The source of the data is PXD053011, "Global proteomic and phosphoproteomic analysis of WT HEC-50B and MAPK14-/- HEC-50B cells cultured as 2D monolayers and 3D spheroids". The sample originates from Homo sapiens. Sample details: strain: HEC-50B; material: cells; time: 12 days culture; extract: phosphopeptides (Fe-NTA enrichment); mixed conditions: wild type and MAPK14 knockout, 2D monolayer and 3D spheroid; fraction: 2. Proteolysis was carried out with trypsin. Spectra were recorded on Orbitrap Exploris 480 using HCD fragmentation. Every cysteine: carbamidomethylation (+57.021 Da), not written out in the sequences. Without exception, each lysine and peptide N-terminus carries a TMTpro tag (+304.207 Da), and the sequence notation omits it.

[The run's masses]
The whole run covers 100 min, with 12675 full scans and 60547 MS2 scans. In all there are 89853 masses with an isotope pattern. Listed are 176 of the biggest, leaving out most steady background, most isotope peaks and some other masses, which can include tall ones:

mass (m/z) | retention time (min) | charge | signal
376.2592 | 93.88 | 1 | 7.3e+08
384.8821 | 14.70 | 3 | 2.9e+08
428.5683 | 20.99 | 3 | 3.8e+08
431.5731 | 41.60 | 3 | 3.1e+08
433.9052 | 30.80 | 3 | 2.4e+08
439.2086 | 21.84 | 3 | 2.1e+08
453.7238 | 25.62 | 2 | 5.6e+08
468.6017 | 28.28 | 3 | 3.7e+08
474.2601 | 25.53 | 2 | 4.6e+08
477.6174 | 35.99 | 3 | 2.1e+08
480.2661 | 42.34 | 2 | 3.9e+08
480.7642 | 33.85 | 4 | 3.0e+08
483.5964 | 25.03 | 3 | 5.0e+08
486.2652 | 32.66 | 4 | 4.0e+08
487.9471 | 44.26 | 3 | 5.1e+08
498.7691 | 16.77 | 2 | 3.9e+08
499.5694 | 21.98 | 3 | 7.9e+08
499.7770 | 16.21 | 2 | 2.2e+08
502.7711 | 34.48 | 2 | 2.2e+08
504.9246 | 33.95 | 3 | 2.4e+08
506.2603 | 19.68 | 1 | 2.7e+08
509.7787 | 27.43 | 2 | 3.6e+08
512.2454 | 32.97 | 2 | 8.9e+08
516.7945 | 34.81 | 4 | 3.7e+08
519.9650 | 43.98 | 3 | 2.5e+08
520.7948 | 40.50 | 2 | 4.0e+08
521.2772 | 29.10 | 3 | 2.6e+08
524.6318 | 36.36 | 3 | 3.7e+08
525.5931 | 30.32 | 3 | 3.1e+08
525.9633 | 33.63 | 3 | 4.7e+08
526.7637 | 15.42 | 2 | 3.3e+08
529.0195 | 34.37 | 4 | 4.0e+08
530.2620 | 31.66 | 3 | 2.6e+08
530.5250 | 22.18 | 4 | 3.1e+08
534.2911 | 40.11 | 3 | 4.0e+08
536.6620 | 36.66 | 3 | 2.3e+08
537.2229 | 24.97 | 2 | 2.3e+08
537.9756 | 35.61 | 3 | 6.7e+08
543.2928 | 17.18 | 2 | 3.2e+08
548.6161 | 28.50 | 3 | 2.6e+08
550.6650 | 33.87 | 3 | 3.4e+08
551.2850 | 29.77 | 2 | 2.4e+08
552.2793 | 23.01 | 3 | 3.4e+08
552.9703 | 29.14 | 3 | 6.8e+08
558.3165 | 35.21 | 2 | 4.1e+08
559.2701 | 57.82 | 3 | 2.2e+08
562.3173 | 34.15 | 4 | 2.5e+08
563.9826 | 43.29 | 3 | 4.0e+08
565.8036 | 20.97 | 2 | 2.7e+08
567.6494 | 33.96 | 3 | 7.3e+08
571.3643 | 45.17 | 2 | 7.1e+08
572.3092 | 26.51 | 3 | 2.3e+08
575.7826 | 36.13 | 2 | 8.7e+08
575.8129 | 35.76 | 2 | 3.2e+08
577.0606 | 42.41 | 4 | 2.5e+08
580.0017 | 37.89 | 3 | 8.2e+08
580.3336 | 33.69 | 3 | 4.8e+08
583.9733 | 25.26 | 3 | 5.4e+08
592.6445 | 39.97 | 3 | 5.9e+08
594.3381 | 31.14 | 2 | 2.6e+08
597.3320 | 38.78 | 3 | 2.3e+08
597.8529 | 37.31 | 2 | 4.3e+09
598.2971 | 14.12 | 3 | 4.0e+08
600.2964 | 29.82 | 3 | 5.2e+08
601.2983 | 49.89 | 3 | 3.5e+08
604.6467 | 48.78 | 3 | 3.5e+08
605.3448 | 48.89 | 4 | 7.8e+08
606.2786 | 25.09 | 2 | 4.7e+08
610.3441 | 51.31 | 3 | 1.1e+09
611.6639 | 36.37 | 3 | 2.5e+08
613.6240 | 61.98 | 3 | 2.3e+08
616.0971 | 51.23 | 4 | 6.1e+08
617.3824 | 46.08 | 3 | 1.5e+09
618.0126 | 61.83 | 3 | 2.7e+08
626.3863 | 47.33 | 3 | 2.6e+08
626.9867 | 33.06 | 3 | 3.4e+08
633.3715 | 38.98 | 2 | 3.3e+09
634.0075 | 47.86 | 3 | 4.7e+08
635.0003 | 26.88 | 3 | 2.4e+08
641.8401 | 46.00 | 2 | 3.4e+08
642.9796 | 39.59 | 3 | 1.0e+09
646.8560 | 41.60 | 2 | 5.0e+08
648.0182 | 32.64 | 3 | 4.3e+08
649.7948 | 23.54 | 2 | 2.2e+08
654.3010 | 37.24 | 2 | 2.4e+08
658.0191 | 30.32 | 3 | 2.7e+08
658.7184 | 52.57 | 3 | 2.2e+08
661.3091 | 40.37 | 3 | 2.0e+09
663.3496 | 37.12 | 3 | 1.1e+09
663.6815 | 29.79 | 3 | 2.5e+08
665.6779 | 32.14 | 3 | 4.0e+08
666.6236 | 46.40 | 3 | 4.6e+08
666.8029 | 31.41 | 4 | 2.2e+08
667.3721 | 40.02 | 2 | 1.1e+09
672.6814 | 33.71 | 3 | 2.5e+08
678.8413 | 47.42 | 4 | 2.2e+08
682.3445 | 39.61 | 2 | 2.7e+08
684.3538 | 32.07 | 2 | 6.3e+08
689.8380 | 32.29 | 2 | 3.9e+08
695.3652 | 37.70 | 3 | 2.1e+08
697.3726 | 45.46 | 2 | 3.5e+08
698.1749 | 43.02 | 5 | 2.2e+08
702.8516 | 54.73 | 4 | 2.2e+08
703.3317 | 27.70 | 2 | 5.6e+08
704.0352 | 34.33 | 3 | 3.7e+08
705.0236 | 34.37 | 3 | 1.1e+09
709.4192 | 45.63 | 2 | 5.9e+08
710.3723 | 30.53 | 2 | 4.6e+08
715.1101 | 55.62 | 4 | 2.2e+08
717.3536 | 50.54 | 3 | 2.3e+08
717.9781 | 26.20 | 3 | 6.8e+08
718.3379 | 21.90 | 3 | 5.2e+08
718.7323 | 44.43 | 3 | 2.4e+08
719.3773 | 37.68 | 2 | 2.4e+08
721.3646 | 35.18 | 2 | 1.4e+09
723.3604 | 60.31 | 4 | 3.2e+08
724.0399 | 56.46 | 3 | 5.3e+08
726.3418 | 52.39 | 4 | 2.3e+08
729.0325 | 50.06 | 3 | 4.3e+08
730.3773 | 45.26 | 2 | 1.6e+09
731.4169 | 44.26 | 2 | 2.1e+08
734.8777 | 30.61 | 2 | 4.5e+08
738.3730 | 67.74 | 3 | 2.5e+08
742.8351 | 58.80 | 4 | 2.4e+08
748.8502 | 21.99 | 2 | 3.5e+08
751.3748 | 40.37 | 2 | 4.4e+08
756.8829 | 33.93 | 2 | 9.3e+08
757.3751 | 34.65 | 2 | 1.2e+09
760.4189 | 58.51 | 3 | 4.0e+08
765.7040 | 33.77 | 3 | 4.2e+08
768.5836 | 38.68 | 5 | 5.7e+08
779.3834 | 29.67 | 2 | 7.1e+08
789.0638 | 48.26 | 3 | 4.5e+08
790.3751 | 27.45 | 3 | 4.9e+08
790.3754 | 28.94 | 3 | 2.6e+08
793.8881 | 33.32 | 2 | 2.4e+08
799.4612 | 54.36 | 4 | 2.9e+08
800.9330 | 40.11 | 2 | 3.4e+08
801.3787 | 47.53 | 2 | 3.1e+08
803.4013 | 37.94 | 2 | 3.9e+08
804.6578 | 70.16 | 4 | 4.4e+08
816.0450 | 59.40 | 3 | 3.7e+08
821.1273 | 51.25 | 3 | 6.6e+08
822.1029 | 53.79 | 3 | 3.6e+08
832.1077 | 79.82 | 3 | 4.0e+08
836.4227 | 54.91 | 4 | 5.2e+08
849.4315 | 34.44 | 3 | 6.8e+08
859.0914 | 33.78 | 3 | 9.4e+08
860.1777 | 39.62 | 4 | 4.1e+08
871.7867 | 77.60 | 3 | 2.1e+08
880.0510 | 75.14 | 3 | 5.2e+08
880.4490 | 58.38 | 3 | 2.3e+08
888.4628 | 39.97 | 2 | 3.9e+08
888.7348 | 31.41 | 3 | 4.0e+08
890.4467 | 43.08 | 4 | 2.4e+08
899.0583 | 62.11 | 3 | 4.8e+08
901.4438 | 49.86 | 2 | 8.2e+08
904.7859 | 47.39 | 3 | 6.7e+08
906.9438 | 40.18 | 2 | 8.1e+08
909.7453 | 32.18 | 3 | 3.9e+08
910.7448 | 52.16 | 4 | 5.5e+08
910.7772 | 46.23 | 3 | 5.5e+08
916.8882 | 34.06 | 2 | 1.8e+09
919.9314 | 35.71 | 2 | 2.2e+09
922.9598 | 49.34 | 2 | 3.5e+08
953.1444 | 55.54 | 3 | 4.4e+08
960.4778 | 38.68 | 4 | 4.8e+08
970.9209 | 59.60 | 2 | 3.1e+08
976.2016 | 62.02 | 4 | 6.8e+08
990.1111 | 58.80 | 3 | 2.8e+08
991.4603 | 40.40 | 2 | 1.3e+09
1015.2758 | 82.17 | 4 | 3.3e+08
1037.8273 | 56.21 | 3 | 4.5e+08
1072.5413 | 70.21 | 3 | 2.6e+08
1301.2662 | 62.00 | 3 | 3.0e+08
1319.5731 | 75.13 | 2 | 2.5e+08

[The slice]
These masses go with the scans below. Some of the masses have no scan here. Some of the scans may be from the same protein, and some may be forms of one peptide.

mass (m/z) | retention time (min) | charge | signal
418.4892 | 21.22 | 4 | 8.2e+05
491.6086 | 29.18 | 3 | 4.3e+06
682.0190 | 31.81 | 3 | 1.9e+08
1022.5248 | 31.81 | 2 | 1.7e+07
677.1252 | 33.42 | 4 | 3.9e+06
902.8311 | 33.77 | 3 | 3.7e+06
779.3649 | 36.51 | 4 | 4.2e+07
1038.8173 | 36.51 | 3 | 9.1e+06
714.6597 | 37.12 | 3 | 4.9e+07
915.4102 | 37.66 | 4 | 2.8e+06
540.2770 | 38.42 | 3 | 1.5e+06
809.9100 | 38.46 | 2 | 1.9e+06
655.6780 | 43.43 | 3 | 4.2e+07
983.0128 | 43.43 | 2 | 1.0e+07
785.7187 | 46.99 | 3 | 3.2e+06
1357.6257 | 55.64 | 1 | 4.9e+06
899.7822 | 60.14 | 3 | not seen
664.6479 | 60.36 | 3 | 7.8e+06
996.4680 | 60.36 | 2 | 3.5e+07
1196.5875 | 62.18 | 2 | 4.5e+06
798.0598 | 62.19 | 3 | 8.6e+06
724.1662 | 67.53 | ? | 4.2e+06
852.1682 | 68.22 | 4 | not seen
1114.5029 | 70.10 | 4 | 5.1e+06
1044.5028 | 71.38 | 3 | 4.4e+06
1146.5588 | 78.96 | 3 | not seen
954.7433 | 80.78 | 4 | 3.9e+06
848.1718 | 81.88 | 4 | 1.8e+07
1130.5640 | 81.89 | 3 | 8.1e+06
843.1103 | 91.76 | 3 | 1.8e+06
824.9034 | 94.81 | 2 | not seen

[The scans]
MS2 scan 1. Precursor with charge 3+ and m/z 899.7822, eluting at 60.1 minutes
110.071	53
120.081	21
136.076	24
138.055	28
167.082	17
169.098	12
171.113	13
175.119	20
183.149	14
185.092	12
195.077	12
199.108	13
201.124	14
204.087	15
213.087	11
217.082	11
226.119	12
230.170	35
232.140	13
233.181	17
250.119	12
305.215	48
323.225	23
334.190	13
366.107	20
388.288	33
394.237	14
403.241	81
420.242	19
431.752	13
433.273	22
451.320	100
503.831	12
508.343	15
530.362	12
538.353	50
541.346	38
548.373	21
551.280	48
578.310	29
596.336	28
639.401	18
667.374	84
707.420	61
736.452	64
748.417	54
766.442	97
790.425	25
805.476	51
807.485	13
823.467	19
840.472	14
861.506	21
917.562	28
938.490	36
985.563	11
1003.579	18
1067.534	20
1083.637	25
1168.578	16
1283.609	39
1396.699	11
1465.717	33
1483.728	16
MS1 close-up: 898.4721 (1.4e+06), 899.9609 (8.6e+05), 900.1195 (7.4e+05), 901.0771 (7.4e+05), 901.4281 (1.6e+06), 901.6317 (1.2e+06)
Call: QYAVGDETDLSIPTS[Phospho]PTSK
Certainty: 90%
Peaks accounted for: y1 = 451.320; y2 = 538.353; y3 = 639.401; y4 = 736.452; y7²⁺ = 551.280; b1 = 433.273; b2 = 596.336; b3 = 667.374; b4 = 766.442; b5 = 823.467; b6 = 938.490; b7 = 1067.534; b8 = 1168.578; b9 = 1283.609; b10 = 1396.699; b11 = 1483.728; y5-H3PO4 = 805.476; y5-H3PO4²⁺ = 403.241; y7-H3PO4 = 1003.579; b11-H2O = 1465.717; internal-AV = 171.113; internal-PT = 199.108; internal-LS = 201.124; internal-TD = 217.082; internal-PTS[Phospho] = 366.107; imm. Y = 136.076; cleaved tag = 305.215

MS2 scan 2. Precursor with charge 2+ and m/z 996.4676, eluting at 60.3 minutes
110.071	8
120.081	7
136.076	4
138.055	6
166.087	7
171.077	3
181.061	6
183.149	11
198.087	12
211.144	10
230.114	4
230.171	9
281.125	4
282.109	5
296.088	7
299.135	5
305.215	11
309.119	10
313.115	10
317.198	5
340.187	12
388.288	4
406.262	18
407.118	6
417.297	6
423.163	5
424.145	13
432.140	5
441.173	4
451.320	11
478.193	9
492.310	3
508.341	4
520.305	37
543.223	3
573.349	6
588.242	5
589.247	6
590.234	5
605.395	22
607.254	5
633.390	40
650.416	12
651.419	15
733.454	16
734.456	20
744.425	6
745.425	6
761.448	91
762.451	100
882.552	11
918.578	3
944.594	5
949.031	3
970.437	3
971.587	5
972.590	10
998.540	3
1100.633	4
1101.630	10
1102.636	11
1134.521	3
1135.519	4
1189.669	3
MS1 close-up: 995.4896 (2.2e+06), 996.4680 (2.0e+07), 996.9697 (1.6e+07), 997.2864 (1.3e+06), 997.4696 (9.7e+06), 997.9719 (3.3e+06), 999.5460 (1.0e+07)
Call: TNLQPLESTQS[Phospho]QDF
Certainty: 50%
Lower-ranked matches: TNLQPLES[Phospho]TQSQDF, probability 30%; TNLQPLEST[Phospho]QSQDF, probability 15%
These differ only in where the modification sits.
Peaks accounted for (first sequence): y1 = 166.087; b1 = 406.262; b2 = 520.305; b3 = 633.390; b4 = 761.448; b6 = 971.587; b7 = 1100.633; y4-H3PO4 = 478.193; b4-NH3 = 744.425; a2 = 492.310; a3 = 605.395; a4 = 733.454; internal-PLE = 340.187; imm. F = 120.081; cleaved tag = 305.215

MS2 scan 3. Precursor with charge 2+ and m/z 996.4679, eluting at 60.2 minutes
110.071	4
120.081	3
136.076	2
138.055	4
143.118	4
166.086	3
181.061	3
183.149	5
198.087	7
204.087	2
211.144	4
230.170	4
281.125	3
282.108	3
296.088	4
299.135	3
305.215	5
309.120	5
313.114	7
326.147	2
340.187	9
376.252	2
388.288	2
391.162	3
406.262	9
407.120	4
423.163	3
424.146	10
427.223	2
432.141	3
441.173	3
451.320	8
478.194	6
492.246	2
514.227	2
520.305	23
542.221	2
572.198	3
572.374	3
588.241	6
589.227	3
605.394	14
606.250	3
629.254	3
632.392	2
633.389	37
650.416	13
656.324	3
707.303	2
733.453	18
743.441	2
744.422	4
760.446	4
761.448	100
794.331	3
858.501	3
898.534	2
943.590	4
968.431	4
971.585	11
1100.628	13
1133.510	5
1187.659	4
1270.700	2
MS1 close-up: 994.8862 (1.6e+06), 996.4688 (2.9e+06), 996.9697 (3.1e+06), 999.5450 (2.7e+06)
Call: TNLQPLESTQS[Phospho]QDF
Certainty: 85%
Lower-ranked matches: TNLQPLEST[Phospho]QSQDF, probability 15%
These differ only in where the modification sits.
Peaks accounted for (first sequence): y1 = 166.086; b1 = 406.262; b2 = 520.305; b3 = 633.389; b4 = 761.448; b5 = 858.501; b6 = 971.585; b7 = 1100.628; b8 = 1187.659; y3-H2O = 391.162; y4-H3PO4 = 478.194; y5-H3PO4 = 606.250; y6-H3PO4 = 707.303; y7-H3PO4 = 794.331; y10-H3PO4 = 1133.510; b4-H2O = 743.441; b4-NH3 = 744.422; b9-H2O = 1270.700; a3 = 605.394; a4 = 733.453; a6 = 943.590; internal-PL-CO = 183.149; internal-PL = 211.144; internal-PLE = 340.187; internal-PLESTQ = 656.324; imm. F = 120.081; cleaved tag = 305.215

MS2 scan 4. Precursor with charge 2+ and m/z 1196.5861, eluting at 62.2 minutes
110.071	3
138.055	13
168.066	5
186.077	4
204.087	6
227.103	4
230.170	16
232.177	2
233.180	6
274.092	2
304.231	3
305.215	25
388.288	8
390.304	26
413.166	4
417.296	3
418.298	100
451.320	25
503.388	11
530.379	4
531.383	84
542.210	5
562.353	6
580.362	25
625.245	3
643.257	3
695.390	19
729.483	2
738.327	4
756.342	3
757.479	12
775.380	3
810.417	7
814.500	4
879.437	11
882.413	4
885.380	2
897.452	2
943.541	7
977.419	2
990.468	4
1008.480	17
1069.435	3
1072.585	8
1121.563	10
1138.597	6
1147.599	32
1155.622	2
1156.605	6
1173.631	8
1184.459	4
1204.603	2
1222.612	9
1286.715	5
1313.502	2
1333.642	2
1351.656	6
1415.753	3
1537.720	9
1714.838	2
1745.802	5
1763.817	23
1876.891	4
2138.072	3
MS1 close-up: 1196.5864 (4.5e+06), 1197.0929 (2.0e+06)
Call: LLPEGEETLES[Phospho]DDEK
Certainty: 99%
Peaks accounted for: y1 = 451.320; y2 = 580.362; y3 = 695.390; y4 = 810.417; y5 = 977.419; b1 = 418.298; b2 = 531.383; b4 = 757.479; b5 = 814.500; b6 = 943.541; b7 = 1072.585; b8 = 1173.631; b9 = 1286.715; b10 = 1415.753; y2-H2O = 562.353; y5-H3PO4 = 879.437; y6-H3PO4 = 1008.480; y7-H3PO4 = 1121.563; y8-H3PO4 = 1222.612; y9-H3PO4 = 1351.656; y11-H3PO4 = 1537.720; y13-H3PO4 = 1763.817; y13-H3PO4²⁺ = 882.413; y14-H3PO4 = 1876.891; b8-H2O = 1155.622; b13-H3PO4 = 1714.838; a1 = 390.304; a2 = 503.388; a4 = 729.483; precursor-H3PO4²⁺ = 1147.599; internal-PE = 227.103; internal-PEGE = 413.166; internal-PEGEE = 542.210; internal-PEGEET = 643.257; cleaved tag = 305.215

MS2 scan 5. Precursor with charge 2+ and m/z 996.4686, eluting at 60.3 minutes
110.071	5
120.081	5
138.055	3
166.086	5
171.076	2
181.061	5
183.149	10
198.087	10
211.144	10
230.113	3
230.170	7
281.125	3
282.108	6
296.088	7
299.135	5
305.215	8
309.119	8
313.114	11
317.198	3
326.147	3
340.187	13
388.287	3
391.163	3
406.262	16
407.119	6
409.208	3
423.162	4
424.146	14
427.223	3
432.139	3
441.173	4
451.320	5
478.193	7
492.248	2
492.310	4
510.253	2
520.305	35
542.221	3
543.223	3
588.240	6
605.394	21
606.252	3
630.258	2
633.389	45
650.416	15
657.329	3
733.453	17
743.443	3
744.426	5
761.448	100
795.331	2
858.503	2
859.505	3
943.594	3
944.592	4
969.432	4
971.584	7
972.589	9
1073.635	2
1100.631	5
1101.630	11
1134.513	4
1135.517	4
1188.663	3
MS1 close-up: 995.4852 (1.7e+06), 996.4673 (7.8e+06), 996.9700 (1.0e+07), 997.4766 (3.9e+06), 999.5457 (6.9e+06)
The same precursor as scan 3 and at about the same time. Recurring here: scan 3's b1, b2, b3, b4, b5, b6, b7 and y1.
Call: TNLQPLESTQS[Phospho]QDF
Certainty: 55%
Lower-ranked matches: TNLQPLES[Phospho]TQSQDF, probability 30%; TNLQPLEST[Phospho]QSQDF, probability 10%
These differ only in where the modification sits.
Peaks accounted for (first sequence): y1 = 166.086; b1 = 406.262; b2 = 520.305; b3 = 633.389; b4 = 761.448; b5 = 858.503; b6 = 971.584; b7 = 1100.631; y3-H2O = 391.163; y4-H3PO4 = 478.193; y5-H3PO4 = 606.252; b4-H2O = 743.443; b4-NH3 = 744.426; a2 = 492.310; a3 = 605.394; a4 = 733.453; a6 = 943.594; internal-PL-CO = 183.149; internal-PL = 211.144; internal-TQ = 230.113; internal-PLE = 340.187; imm. F = 120.081; cleaved tag = 305.215

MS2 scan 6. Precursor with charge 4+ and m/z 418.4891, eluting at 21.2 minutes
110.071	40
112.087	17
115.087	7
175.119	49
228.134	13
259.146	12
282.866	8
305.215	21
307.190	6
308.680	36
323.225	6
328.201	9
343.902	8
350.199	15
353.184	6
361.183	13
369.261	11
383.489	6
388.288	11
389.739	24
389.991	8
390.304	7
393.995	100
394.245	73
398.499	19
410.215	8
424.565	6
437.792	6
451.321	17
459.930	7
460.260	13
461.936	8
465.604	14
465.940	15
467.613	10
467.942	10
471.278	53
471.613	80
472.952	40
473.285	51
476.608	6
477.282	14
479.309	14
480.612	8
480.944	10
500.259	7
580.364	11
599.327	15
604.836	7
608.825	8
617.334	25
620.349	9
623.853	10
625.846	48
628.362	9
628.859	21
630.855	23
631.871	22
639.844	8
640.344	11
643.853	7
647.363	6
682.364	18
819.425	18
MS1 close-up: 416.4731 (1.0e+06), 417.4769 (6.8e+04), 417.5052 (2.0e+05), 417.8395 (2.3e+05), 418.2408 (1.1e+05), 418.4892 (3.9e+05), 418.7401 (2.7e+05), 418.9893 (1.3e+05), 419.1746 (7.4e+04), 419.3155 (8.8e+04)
Call: KHT[Phospho]VRGER
Certainty: 99%
Peaks accounted for: y1 = 175.119; y3 = 361.183; y4²⁺ = 259.146; y5²⁺ = 308.680; b1²⁺ = 369.261; b2²⁺ = 437.792; y4-NH3 = 500.259; y5-NH3 = 599.327; y6-H3PO4²⁺ = 350.199; b3-H3PO4²⁺ = 479.309; precursor-H3PO4⁴⁺ = 393.995; imm. H = 110.071; imm. R-NH3 = 112.087; cleaved tag = 305.215; precursor-H3PO4⁴⁺+i = 394.245

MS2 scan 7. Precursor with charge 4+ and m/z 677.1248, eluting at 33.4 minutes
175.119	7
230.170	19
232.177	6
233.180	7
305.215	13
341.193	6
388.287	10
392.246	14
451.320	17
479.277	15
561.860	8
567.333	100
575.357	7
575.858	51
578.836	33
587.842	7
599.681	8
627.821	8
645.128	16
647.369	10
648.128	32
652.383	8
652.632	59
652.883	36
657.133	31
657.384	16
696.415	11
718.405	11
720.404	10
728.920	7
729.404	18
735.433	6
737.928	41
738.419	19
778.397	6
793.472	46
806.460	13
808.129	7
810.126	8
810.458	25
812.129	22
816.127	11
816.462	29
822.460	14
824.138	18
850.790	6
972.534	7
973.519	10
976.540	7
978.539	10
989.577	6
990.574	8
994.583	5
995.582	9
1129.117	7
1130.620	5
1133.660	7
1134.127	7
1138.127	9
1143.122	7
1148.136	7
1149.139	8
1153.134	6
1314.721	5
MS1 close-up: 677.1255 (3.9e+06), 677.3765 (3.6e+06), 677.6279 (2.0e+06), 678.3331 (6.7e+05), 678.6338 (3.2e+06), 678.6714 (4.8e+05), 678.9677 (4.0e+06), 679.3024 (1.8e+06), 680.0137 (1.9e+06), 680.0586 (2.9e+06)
Call: SSPAAKPGST[Phospho]PSRPSSAK
Certainty: 80%
Lower-ranked matches: SSPAAKPGS[Phospho]TPSRPSSAK, probability 20%
These differ only in where the modification sits.
Peaks accounted for (first sequence): y1 = 451.320; y4 = 696.415; y5 = 793.472; y8 = 1133.660; y8²⁺ = 567.333; y12²⁺ = 778.397; b1 = 392.246; b2 = 479.277; b4 = 647.369; b5 = 718.405; b6²⁺ = 575.858; y12-H3PO4²⁺ = 729.404; b10-H3PO4²⁺ = 737.928; precursor-H3PO4⁴⁺ = 652.632; internal-PSR = 341.193; cleaved tag = 305.215; precursor-H3PO4⁴⁺+i = 652.883

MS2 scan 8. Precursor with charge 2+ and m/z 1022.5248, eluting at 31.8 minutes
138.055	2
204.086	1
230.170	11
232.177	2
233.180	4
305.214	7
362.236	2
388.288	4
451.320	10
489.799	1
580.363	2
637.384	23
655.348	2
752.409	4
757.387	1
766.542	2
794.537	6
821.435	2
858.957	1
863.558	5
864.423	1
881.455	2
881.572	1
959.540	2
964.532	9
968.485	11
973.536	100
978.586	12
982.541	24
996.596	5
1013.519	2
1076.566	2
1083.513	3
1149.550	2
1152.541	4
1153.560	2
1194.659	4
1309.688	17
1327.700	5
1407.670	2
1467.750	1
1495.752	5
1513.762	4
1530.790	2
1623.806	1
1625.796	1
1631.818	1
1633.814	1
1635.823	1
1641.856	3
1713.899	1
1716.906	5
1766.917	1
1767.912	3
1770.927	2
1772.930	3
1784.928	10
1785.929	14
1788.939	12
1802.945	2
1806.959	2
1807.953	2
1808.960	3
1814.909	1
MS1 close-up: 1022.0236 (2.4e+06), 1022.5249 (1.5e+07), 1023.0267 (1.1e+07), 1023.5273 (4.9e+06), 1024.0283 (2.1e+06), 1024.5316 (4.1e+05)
Call: GKS[Phospho]DSEDGEK
Certainty: 99%
Peaks accounted for: y1 = 451.320; y2 = 580.363; y3 = 637.384; y4 = 752.409; y5 = 881.455; y6 = 968.485; y7 = 1083.513; b1 = 362.236; b2 = 794.537; b4 = 1076.566; b7 = 1407.670; y5-NH3 = 864.423; y8-H3PO4 = 1152.541; b3-H3PO4 = 863.558; b4-H3PO4 = 978.586; b6-H3PO4 = 1194.659; b7-H3PO4 = 1309.688; b7-H3PO4²⁺ = 655.348; b9-H3PO4 = 1495.752; a2 = 766.542; precursor-H3PO4²⁺ = 973.536; precursor-H2O²⁺ = 1013.519; cleaved tag = 305.214

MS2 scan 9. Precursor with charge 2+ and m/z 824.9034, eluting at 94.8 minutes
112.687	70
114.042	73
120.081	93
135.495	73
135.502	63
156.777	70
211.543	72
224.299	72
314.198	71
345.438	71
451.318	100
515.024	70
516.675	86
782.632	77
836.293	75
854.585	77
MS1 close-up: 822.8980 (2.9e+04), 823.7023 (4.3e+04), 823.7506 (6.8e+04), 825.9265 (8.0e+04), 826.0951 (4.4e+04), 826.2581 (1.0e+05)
Call: no reliable match

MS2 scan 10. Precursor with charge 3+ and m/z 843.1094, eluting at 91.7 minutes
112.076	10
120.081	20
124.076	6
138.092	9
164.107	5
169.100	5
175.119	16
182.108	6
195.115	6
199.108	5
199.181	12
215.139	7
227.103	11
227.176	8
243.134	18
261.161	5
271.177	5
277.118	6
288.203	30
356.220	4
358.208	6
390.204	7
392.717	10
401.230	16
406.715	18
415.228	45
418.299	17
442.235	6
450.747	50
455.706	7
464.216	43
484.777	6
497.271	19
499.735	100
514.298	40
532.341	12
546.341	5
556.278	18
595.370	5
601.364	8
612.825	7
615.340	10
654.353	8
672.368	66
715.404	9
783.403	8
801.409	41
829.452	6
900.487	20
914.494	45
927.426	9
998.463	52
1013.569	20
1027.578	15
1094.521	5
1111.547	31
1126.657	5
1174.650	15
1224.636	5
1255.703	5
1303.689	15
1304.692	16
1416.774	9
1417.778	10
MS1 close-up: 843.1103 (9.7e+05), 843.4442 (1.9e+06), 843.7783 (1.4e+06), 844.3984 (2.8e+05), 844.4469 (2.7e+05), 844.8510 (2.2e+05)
Call: LNS[Phospho]NNALIEFLLEGTPEIR
Certainty: 99%
Peaks accounted for: y1 = 175.119; y2 = 288.203; y4 = 514.298; y6 = 672.368; y7 = 801.409; y8 = 914.494; y9 = 1027.578; y10 = 1174.650; y11 = 1303.689; y12 = 1416.774; b1 = 418.299; b2 = 532.341; b5 = 927.426; b6 = 998.463; b7 = 1111.547; b8 = 1224.636; y2-NH3 = 271.177; y4-NH3 = 497.271; y6-H2O = 654.353; y7-H2O = 783.403; b3-H3PO4 = 601.364; b4-H3PO4 = 715.404; b5-H3PO4 = 829.452; b6-H3PO4 = 900.487; b7-H3PO4 = 1013.569; b7-NH3 = 1094.521; b8-H3PO4 = 1126.657; b9-H3PO4 = 1255.703; internal-TP = 199.108; internal-LI-CO = 199.181; internal-IE-CO = 215.139; internal-PE = 227.103; internal-LI = 227.176; internal-IE = 243.134; internal-FL = 261.161; internal-EF = 277.118; internal-LIE = 356.220; internal-IEF = 390.204; imm. F = 120.081; y11+i = 1304.692; y12+i = 1417.778

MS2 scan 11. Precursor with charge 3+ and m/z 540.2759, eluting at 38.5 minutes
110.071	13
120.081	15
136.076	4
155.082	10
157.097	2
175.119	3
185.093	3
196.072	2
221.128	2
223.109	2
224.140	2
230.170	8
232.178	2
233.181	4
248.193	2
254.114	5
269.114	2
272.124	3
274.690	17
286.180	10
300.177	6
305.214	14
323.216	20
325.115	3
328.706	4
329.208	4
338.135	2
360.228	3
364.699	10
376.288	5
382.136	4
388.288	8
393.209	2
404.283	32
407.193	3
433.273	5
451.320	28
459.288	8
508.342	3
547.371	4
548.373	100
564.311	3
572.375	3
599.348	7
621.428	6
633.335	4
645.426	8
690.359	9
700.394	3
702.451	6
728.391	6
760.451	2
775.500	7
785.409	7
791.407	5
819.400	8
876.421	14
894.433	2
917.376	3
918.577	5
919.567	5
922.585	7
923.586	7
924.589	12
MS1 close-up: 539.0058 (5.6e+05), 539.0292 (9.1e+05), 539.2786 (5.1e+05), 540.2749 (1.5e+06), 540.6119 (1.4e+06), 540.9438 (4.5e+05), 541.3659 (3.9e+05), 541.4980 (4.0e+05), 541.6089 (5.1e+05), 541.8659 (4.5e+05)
Call: VCS[Phospho]GEGPPK
Certainty: 99%
Peaks accounted for: y1 = 451.320; y2 = 548.373; y2²⁺ = 274.690; y3 = 645.426; y3²⁺ = 323.216; y4 = 702.451; b1 = 404.283; b2 = 564.311; b5 = 917.376; b3-H3PO4 = 633.335; b4-H3PO4 = 690.359; b5-H3PO4 = 819.400; b6-H3PO4 = 876.421; a1 = 376.288; internal-GP = 155.082; cleaved tag = 305.214

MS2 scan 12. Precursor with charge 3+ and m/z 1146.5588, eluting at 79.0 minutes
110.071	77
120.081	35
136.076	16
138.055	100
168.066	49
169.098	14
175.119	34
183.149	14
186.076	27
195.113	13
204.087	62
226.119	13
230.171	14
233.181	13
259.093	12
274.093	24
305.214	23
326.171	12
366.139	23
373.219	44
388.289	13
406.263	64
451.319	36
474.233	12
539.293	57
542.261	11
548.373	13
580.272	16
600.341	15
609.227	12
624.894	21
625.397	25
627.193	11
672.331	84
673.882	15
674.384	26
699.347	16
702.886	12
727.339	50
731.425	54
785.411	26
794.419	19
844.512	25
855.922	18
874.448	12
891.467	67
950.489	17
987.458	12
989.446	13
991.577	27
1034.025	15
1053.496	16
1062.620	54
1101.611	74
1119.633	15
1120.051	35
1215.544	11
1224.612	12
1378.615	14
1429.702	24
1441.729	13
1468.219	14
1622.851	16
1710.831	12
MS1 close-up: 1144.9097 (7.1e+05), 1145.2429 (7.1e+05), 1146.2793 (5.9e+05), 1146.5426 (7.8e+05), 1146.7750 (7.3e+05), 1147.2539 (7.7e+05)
Call: TPLDLFAHFGPEPGDHSDPLPPSAPS[Phospho]PTR via the M+1 peak
Certainty: 90%
Peaks accounted for: y1 = 175.119; y3 = 373.219; y9 = 989.446; b1 = 406.263; b4 = 731.425; b5 = 844.512; b6 = 991.577; b7 = 1062.620; b8²⁺ = 600.341; b9²⁺ = 673.882; b20²⁺ = 1224.612; y5-H3PO4 = 539.293; y8-H3PO4 = 794.419; y9-H3PO4 = 891.467; y11-H3PO4 = 1101.611; internal-PLD = 326.171; internal-PGDHSD = 609.227; imm. H = 110.071; imm. F = 120.081; cleaved tag = 305.214; b9²⁺+i = 674.384

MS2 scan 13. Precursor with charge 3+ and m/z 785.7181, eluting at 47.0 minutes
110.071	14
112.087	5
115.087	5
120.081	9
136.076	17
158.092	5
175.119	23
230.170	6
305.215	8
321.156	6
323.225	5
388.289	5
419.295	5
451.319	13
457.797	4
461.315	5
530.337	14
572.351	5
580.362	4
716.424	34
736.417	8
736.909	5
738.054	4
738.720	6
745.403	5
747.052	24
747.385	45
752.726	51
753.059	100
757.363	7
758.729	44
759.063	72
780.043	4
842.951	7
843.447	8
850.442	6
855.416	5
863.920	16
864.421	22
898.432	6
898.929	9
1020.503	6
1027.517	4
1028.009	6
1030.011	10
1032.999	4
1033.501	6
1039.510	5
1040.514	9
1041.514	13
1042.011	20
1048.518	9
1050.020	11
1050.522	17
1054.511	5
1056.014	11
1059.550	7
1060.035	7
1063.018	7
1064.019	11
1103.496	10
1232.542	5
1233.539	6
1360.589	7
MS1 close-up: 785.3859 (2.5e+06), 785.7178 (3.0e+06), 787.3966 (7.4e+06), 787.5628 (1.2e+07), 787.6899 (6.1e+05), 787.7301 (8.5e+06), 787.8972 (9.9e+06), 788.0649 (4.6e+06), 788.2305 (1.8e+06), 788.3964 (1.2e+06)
Call: RS[Phospho]PLRQETNMANFSYR via the M+1 peak
Certainty: 99%
Peaks accounted for: y1 = 175.119; y6 = 757.363; y9 = 1103.496; y10 = 1232.542; y11 = 1360.589; y14²⁺ = 863.920; b1 = 461.315; y1-NH3 = 158.092; y2-NH3 = 321.156; y15-H3PO4²⁺ = 898.432; b2-H3PO4 = 530.337; b12-H3PO4²⁺ = 842.951; precursor-H3PO4³⁺ = 752.726; imm. R-NH3 = 112.087; imm. F = 120.081; imm. Y = 136.076; cleaved tag = 305.215; precursor-H3PO4³⁺+i = 753.059; b12-H3PO4²⁺+i = 843.447; y14²⁺+i = 864.421; y15-H3PO4²⁺+i = 898.929; y10+i = 1233.539

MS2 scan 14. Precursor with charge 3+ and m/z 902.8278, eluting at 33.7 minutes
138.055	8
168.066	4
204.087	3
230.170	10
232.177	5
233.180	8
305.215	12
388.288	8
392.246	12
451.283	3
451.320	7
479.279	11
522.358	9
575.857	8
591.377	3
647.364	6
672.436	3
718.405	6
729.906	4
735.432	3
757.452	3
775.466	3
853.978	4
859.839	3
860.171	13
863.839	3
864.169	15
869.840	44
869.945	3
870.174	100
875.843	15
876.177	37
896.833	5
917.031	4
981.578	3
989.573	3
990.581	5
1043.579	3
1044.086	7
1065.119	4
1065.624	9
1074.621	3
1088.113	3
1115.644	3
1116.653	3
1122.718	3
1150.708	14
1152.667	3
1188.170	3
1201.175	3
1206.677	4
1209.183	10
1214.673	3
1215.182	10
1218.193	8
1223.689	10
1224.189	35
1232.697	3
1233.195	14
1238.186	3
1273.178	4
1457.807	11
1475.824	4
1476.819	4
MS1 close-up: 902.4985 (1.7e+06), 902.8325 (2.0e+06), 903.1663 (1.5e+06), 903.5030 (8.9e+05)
Call: SSPAAKPGSTPSRPSS[Phospho]AK via the M+1 peak
Certainty: 75%
Lower-ranked matches: SSPAAKPGSTPSRPS[Phospho]SAK via the M+1 peak, probability 15%
These differ only in where the modification sits.
Peaks accounted for (first sequence): y1 = 451.320; y2 = 522.358; b1 = 392.246; b2 = 479.279; b4 = 647.364; b5 = 718.405; b6 = 1150.708; b6²⁺ = 575.857; b13²⁺ = 917.031; y3-H3PO4 = 591.377; y5-H3PO4 = 775.466; y8-H3PO4 = 1115.644; y12-H3PO4 = 1457.807; y16-H3PO4²⁺ = 1065.119; b10-NH3 = 1475.824; b16-H3PO4²⁺ = 1043.579; a2 = 451.283; a6 = 1122.718; precursor-H3PO4³⁺ = 869.840; internal-PAAK = 672.436; cleaved tag = 305.215; precursor-H3PO4³⁺+i = 870.174; b16-H3PO4²⁺+i = 1044.086; y16-H3PO4²⁺+i = 1065.624; y8-H3PO4+i = 1116.653; b10-NH3+i = 1476.819

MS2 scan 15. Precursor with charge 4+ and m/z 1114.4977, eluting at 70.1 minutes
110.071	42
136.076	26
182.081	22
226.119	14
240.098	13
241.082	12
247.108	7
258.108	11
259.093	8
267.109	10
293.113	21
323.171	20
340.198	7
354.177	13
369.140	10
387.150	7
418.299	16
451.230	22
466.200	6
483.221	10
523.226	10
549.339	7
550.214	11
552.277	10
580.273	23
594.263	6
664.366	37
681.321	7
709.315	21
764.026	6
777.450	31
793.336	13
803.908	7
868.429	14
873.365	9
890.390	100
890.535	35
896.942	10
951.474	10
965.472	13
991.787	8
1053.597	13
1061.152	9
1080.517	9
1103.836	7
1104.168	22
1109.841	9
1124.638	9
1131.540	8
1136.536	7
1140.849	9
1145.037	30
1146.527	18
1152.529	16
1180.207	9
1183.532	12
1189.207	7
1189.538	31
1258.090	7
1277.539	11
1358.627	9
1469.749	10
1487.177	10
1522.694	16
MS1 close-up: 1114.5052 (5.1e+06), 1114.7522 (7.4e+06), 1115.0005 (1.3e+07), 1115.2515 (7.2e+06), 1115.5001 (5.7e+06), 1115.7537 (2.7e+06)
Call: LMDILYASEEHEGHTEEPEAEEQAHEQQPPQQEEY
Certainty: 99%
Peaks accounted for: y1 = 182.081; y6 = 793.336; y7 = 890.390; b1 = 418.299; b2 = 549.339; b3 = 664.366; b4 = 777.450; b5 = 890.535; b6 = 1053.597; b7 = 1124.638; b10 = 1469.749; b11²⁺ = 803.908; b12²⁺ = 868.429; b13²⁺ = 896.942; b14²⁺ = 965.472; b16²⁺ = 1080.517; b17²⁺ = 1145.037; b19²⁺ = 1258.090; b26³⁺ = 1103.836; b28³⁺ = 1189.207; y2-H2O = 293.113; y4-H2O = 550.214; y7-NH3 = 873.365; internal-QP = 226.119; internal-EQ-H2O = 240.098; internal-EE-H2O = 241.082; internal-EQ = 258.108; internal-EE = 259.093; internal-EH = 267.109; internal-QPP = 323.171; internal-QQP = 354.177; internal-EEQ-H2O = 369.140; internal-EEQ = 387.150; internal-QQPP = 451.230; internal-EQQP = 483.221; internal-HEQQ = 523.226; internal-PPQQE = 580.273; internal-PPQQEE = 709.315; imm. H = 110.071; imm. Y = 136.076; b26³⁺+i = 1104.168

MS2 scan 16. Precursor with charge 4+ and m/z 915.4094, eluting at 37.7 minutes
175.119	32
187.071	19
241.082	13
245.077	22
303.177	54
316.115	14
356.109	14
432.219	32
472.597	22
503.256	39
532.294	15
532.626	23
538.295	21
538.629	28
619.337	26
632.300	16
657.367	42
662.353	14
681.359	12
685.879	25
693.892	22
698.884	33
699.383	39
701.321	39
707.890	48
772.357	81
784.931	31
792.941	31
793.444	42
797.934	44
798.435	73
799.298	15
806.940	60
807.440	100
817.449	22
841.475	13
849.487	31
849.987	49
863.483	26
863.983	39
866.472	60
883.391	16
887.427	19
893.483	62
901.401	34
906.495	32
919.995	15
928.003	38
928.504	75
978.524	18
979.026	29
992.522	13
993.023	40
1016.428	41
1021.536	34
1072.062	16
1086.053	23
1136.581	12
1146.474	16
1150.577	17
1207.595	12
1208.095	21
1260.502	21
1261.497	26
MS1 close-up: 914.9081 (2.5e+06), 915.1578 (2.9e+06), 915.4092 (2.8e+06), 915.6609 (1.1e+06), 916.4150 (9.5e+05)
Call: RRPGASPTGETPTIEEGEEDEDEAS[Phospho]EAEGAR via the M+2 peak
Certainty: 99%
Peaks accounted for: y1 = 175.119; y3 = 303.177; y4 = 432.219; y5 = 503.256; y6 = 632.300; y7 = 799.298; b10²⁺ = 657.367; b11²⁺ = 707.890; b13²⁺ = 806.940; b13³⁺ = 538.295; b14²⁺ = 863.483; b15²⁺ = 928.003; b16²⁺ = 992.522; b20²⁺ = 1207.595; y7-H3PO4 = 701.321; y8-H3PO4 = 772.357; y9-H3PO4 = 901.401; y10-H3PO4 = 1016.428; y12-H3PO4 = 1260.502; b11-H2O²⁺ = 698.884; b11-NH3²⁺ = 699.383; b13-H2O²⁺ = 797.934; internal-GE = 187.071; internal-ED = 245.077; internal-EEG = 316.115; b13³⁺+i = 538.629; b13-H2O²⁺+i = 798.435; b13²⁺+i = 807.440; b14²⁺+i = 863.983; b15²⁺+i = 928.504; b16²⁺+i = 993.023; b20²⁺+i = 1208.095; y12-H3PO4+i = 1261.497

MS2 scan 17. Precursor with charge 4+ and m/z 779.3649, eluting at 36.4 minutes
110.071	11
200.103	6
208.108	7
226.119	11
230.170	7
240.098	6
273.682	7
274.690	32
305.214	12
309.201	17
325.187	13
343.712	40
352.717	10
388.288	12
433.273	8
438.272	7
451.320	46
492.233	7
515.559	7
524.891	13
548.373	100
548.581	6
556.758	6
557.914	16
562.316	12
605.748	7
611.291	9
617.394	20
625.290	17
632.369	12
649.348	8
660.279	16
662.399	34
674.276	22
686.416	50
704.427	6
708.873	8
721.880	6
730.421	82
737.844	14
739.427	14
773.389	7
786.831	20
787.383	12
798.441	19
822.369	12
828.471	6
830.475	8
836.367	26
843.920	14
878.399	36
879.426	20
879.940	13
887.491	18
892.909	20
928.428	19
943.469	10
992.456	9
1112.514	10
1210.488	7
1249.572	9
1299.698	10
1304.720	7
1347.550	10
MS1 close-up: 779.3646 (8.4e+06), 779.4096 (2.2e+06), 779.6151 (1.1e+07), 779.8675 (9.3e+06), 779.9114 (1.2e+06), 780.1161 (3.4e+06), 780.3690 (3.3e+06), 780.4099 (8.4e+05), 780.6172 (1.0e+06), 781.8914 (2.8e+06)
Call: QESCS[Phospho]PHHPQVLAQQGSGSS[Phospho]PK
Certainty: 98%
Peaks accounted for: y1 = 451.320; y2 = 548.373; y2²⁺ = 274.690; b1 = 433.273; b2 = 562.316; b3 = 649.348; b7 = 1210.488; b7²⁺ = 605.748; b8 = 1347.550; b8²⁺ = 674.276; b10²⁺ = 786.831; b10³⁺ = 524.891; b11²⁺ = 836.367; b11³⁺ = 557.914; b12²⁺ = 892.909; b13²⁺ = 928.428; b14²⁺ = 992.456; y3-H3PO4 = 617.394; y3-H3PO4²⁺ = 309.201; y4-H3PO4 = 704.427; y4-H3PO4²⁺ = 352.717; b5-H3PO4 = 878.399; b7-H3PO4 = 1112.514; b7-H3PO4²⁺ = 556.758; b8-H3PO4 = 1249.572; b8-H3PO4²⁺ = 625.290; b10-H3PO4²⁺ = 737.844; b11-H3PO4²⁺ = 787.383; b12-H3PO4²⁺ = 843.920; b14-H3PO4²⁺ = 943.469; internal-AQ = 200.103; internal-PQ = 226.119; internal-PQV = 325.187; internal-PQVL = 438.272; imm. H = 110.071; cleaved tag = 305.214

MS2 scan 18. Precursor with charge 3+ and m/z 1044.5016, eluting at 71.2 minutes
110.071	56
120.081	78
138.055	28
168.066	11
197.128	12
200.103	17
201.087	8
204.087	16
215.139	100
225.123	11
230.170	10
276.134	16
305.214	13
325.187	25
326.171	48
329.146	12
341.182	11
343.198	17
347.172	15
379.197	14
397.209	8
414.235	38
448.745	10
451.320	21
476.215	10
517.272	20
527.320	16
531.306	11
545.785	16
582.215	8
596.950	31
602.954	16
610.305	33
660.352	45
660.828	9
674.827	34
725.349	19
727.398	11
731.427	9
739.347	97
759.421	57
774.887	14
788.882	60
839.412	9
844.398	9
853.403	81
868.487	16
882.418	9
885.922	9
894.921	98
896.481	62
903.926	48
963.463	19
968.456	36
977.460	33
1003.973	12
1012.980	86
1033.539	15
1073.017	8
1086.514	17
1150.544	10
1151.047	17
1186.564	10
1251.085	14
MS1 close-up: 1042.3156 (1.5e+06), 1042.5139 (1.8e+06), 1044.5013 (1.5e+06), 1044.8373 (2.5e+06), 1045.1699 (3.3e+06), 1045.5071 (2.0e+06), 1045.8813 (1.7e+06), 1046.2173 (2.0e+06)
Call: unknown

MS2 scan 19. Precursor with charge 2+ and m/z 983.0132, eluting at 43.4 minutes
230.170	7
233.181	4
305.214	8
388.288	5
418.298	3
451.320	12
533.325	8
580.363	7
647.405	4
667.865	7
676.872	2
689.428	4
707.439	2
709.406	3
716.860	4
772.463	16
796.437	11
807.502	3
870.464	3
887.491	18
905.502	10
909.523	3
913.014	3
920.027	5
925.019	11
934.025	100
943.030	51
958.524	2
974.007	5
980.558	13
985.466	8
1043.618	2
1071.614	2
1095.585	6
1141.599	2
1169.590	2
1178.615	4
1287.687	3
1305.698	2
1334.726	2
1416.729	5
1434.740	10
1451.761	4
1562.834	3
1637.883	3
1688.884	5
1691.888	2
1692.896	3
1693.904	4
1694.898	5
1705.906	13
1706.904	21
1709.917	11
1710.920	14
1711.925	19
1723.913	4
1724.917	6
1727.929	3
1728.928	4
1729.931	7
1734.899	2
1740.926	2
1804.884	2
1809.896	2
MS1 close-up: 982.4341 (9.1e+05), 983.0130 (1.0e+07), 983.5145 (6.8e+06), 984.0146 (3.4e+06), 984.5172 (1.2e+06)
Call: IDRT[Phospho]DAISEEK
Certainty: 99%
Peaks accounted for: y1 = 451.320; y2 = 580.363; y3 = 709.406; y4 = 796.437; y5 = 909.523; y6 = 980.558; y7 = 1095.585; y9²⁺ = 716.860; b1 = 418.298; b2 = 533.325; b3 = 689.428; b5 = 985.466; b7 = 1169.590; y8-H3PO4 = 1178.615; y9-H3PO4 = 1334.726; y9-H3PO4²⁺ = 667.865; b4-H3PO4 = 772.463; b5-H3PO4 = 887.491; b6-H3PO4 = 958.524; b7-H3PO4 = 1071.614; b9-H3PO4 = 1287.687; b10-H3PO4 = 1416.729; a7 = 1141.599; precursor-H3PO4²⁺ = 934.025; precursor-H2O²⁺ = 974.007; cleaved tag = 305.214

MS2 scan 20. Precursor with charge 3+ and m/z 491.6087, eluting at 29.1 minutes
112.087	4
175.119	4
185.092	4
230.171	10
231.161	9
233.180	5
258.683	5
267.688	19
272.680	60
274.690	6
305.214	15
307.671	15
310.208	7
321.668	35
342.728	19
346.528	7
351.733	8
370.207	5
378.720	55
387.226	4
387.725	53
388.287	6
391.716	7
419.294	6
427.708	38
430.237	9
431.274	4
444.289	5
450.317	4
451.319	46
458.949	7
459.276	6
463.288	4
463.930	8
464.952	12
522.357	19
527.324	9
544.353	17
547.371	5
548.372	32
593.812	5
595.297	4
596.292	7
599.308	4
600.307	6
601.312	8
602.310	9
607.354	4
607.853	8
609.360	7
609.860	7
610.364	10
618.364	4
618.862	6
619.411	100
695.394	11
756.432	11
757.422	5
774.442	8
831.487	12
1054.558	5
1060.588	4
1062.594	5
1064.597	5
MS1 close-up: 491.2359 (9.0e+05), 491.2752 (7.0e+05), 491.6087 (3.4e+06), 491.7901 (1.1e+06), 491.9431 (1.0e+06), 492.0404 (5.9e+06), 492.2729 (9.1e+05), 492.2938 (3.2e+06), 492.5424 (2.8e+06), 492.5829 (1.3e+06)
Call: RT[Phospho]PDPAK
Certainty: 99%
Peaks accounted for: y1 = 451.319; y2 = 522.357; y3 = 619.411; y3²⁺ = 310.208; y5 = 831.487; b1²⁺ = 231.161; b2²⁺ = 321.668; b4²⁺ = 427.708; b2-H3PO4 = 544.353; b2-H3PO4²⁺ = 272.680; b4-H3PO4 = 756.432; b4-H3PO4²⁺ = 378.720; precursor-H3PO4³⁺ = 458.949; imm. R-NH3 = 112.087; cleaved tag = 305.214

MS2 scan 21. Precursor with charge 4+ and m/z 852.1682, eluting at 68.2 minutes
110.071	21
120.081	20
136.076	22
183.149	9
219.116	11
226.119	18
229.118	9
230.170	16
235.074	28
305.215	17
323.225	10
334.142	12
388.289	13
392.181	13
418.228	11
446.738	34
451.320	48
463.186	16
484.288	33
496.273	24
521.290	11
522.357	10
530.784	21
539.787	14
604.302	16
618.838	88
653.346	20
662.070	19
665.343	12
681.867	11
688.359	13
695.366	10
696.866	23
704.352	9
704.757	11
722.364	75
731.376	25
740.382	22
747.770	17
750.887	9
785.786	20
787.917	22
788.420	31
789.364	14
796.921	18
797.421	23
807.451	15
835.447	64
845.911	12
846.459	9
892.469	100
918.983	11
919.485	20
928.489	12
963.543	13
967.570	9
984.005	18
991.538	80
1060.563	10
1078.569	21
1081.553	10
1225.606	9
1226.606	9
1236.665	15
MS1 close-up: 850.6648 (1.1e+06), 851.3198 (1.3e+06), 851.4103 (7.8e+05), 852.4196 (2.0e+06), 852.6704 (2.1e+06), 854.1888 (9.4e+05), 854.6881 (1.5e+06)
Call: SESGGLGVSM[Oxidation]VEYVLSSS[Phospho]PGDSCLRK
Certainty: 95%
Peaks accounted for: y1 = 451.320; y5 = 967.570; y5²⁺ = 484.288; y8 = 1236.665; y8²⁺ = 618.838; y11²⁺ = 789.364; y12²⁺ = 845.911; b2 = 521.290; b4 = 665.343; b5 = 722.364; b6 = 835.447; b7 = 892.469; b8 = 991.538; b9 = 1078.569; b10 = 1225.606; y9-H3PO4²⁺ = 653.346; y10-H3PO4²⁺ = 696.866; y11-H3PO4²⁺ = 740.382; y12-H3PO4²⁺ = 796.921; y13-H3PO4²⁺ = 846.459; b5-H2O = 704.352; b9-H2O = 1060.563; a6 = 807.451; a8 = 963.543; internal-VE = 229.118; internal-SM[Oxidation] = 235.074; internal-VSM[Oxidation] = 334.142; internal-VEY = 392.181; internal-SM[Oxidation]VE = 463.186; imm. Y = 136.076; cleaved tag = 305.215; y12-H3PO4²⁺+i = 797.421; b10+i = 1226.606

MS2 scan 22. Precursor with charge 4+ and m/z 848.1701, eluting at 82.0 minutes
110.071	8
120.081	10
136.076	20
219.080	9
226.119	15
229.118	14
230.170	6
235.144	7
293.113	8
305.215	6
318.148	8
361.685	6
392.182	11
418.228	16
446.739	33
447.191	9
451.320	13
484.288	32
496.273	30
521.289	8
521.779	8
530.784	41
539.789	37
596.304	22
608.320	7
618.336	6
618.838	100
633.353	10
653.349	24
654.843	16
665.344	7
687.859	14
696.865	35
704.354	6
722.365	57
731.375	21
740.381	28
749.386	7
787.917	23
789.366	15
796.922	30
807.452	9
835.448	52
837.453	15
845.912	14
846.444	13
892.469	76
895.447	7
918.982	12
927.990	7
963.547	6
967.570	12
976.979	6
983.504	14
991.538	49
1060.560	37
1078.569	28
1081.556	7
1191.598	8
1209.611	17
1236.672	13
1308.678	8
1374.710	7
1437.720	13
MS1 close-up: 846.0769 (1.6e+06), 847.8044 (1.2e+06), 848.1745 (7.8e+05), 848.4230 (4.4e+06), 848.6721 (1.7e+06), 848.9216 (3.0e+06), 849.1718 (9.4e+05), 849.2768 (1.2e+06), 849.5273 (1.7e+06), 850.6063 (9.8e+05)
Compared with scan 21, the neutral mass is about 15.99 Da lighter. Shared peaks include scan 21's b9, y1, y5, y5²⁺, y8, y8²⁺, y11²⁺ and y12²⁺. Shifted by that mass: scan 21's b10 to 1209.611.
Call: SESGGLGVSMVEYVLSSS[Phospho]PGDSCLRK
Certainty: 98%
Peaks accounted for: y1 = 451.320; y5 = 967.570; y5²⁺ = 484.288; y8 = 1236.672; y8²⁺ = 618.838; y11²⁺ = 789.366; y12²⁺ = 845.912; y13²⁺ = 895.447; y14²⁺ = 976.979; b2 = 521.289; b3 = 608.320; b4 = 665.344; b5 = 722.365; b6 = 835.448; b7 = 892.469; b8 = 991.538; b9 = 1078.569; b10 = 1209.611; b11 = 1308.678; b12 = 1437.720; y9-H3PO4²⁺ = 653.349; y10-H3PO4²⁺ = 696.865; y11-H3PO4²⁺ = 740.381; y12-H3PO4²⁺ = 796.922; y14-H3PO4²⁺ = 927.990; b5-H2O = 704.354; b9-H2O = 1060.560; b10-H2O = 1191.598; a6 = 807.452; a8 = 963.547; internal-SM = 219.080; internal-VE = 229.118; internal-EY = 293.113; internal-VSM = 318.148; internal-VEY = 392.182; internal-SMVE = 447.191; imm. Y = 136.076; cleaved tag = 305.215

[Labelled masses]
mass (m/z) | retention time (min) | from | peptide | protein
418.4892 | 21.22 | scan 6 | KHT[Phospho]VRGER | MAPRE2
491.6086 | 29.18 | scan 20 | RT[Phospho]PDPAK | C1orf52
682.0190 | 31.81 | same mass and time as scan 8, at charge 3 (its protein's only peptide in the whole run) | GKS[Phospho]DSEDGEK | AP3B1 (rests on one peptide)
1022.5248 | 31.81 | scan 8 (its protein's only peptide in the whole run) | GKS[Phospho]DSEDGEK | AP3B1 (rests on one peptide)
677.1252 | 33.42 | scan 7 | SSPAAKPGST[Phospho]PSRPSSAK (site uncertain) | MAPRE2
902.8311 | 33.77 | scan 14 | SSPAAKPGSTPSRPSS[Phospho]AK via the M+1 peak (site uncertain) | MAPRE2
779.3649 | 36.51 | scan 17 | QESCS[Phospho]PHHPQVLAQQGSGSS[Phospho]PK | ZNF687
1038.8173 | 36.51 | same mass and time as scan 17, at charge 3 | QESCS[Phospho]PHHPQVLAQQGSGSS[Phospho]PK | ZNF687
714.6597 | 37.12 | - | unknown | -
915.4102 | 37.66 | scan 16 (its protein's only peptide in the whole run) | RRPGASPTGETPTIEEGEEDEDEAS[Phospho]EAEGAR via the M+2 peak | SLC4A2 (rests on one peptide)
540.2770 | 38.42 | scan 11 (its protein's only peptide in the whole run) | VCS[Phospho]GEGPPK | PCDHA4 (or a close relative) (rests on one peptide)
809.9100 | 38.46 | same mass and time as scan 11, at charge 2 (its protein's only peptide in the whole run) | VCS[Phospho]GEGPPK | PCDHA4 (or a close relative) (rests on one peptide)
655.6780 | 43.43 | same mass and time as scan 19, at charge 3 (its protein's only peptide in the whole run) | IDRT[Phospho]DAISEEK | SAR1A (rests on one peptide)
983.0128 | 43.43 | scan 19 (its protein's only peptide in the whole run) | IDRT[Phospho]DAISEEK | SAR1A (rests on one peptide)
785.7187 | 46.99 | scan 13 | RS[Phospho]PLRQETNMANFSYR via the M+1 peak | RAPH1
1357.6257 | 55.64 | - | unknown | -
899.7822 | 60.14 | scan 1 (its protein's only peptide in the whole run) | QYAVGDETDLSIPTS[Phospho]PTSK | PARPBP (rests on one peptide)
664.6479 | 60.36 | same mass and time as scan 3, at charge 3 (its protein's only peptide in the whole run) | TNLQPLESTQS[Phospho]QDF (site uncertain) | GINS2 (rests on one peptide)
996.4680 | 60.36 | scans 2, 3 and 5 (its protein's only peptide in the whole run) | TNLQPLESTQS[Phospho]QDF (site uncertain) | GINS2 (rests on one peptide)
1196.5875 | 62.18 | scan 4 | LLPEGEETLES[Phospho]DDEK | C1orf52
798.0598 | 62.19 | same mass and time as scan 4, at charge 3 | LLPEGEETLES[Phospho]DDEK | C1orf52
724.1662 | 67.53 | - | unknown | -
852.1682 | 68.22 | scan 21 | SESGGLGVSM[Oxidation]VEYVLSSS[Phospho]PGDSCLRK | PUM1
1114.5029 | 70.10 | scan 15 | LMDILYASEEHEGHTEEPEAEEQAHEQQPPQQEEY | MAPRE2
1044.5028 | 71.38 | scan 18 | unknown | -
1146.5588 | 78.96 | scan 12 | TPLDLFAHFGPEPGDHSDPLPPSAPS[Phospho]PTR via the M+1 peak | ZNF687
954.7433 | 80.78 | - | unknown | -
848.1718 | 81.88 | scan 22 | SESGGLGVSMVEYVLSSS[Phospho]PGDSCLRK | PUM1
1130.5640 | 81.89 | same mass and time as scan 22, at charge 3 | SESGGLGVSMVEYVLSSS[Phospho]PGDSCLRK | PUM1
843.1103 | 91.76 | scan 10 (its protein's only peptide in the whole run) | LNS[Phospho]NNALIEFLLEGTPEIR | COG3 (rests on one peptide)
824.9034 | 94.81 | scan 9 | unknown | -

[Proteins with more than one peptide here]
- Scans 4 and 20: 2 peptides of UPF0690 protein C1orf52 (C1orf52, Q8N6N3). These scans cover residues 37-43 and 148-162 of its 182 residues.
- Scans 6, 7, 14 and 15: 3 peptides of Microtubule-associated protein RP/EB family member 2 (MAPRE2, Q15555). These scans cover residues 31-38, 208-225 and 293-327 of its 327 residues.
- Scans 12 and 17: 2 peptides of Zinc finger protein 687 (ZNF687, Q8N1G0). These scans cover residues 158-186 and 223-244 of its 1237 residues.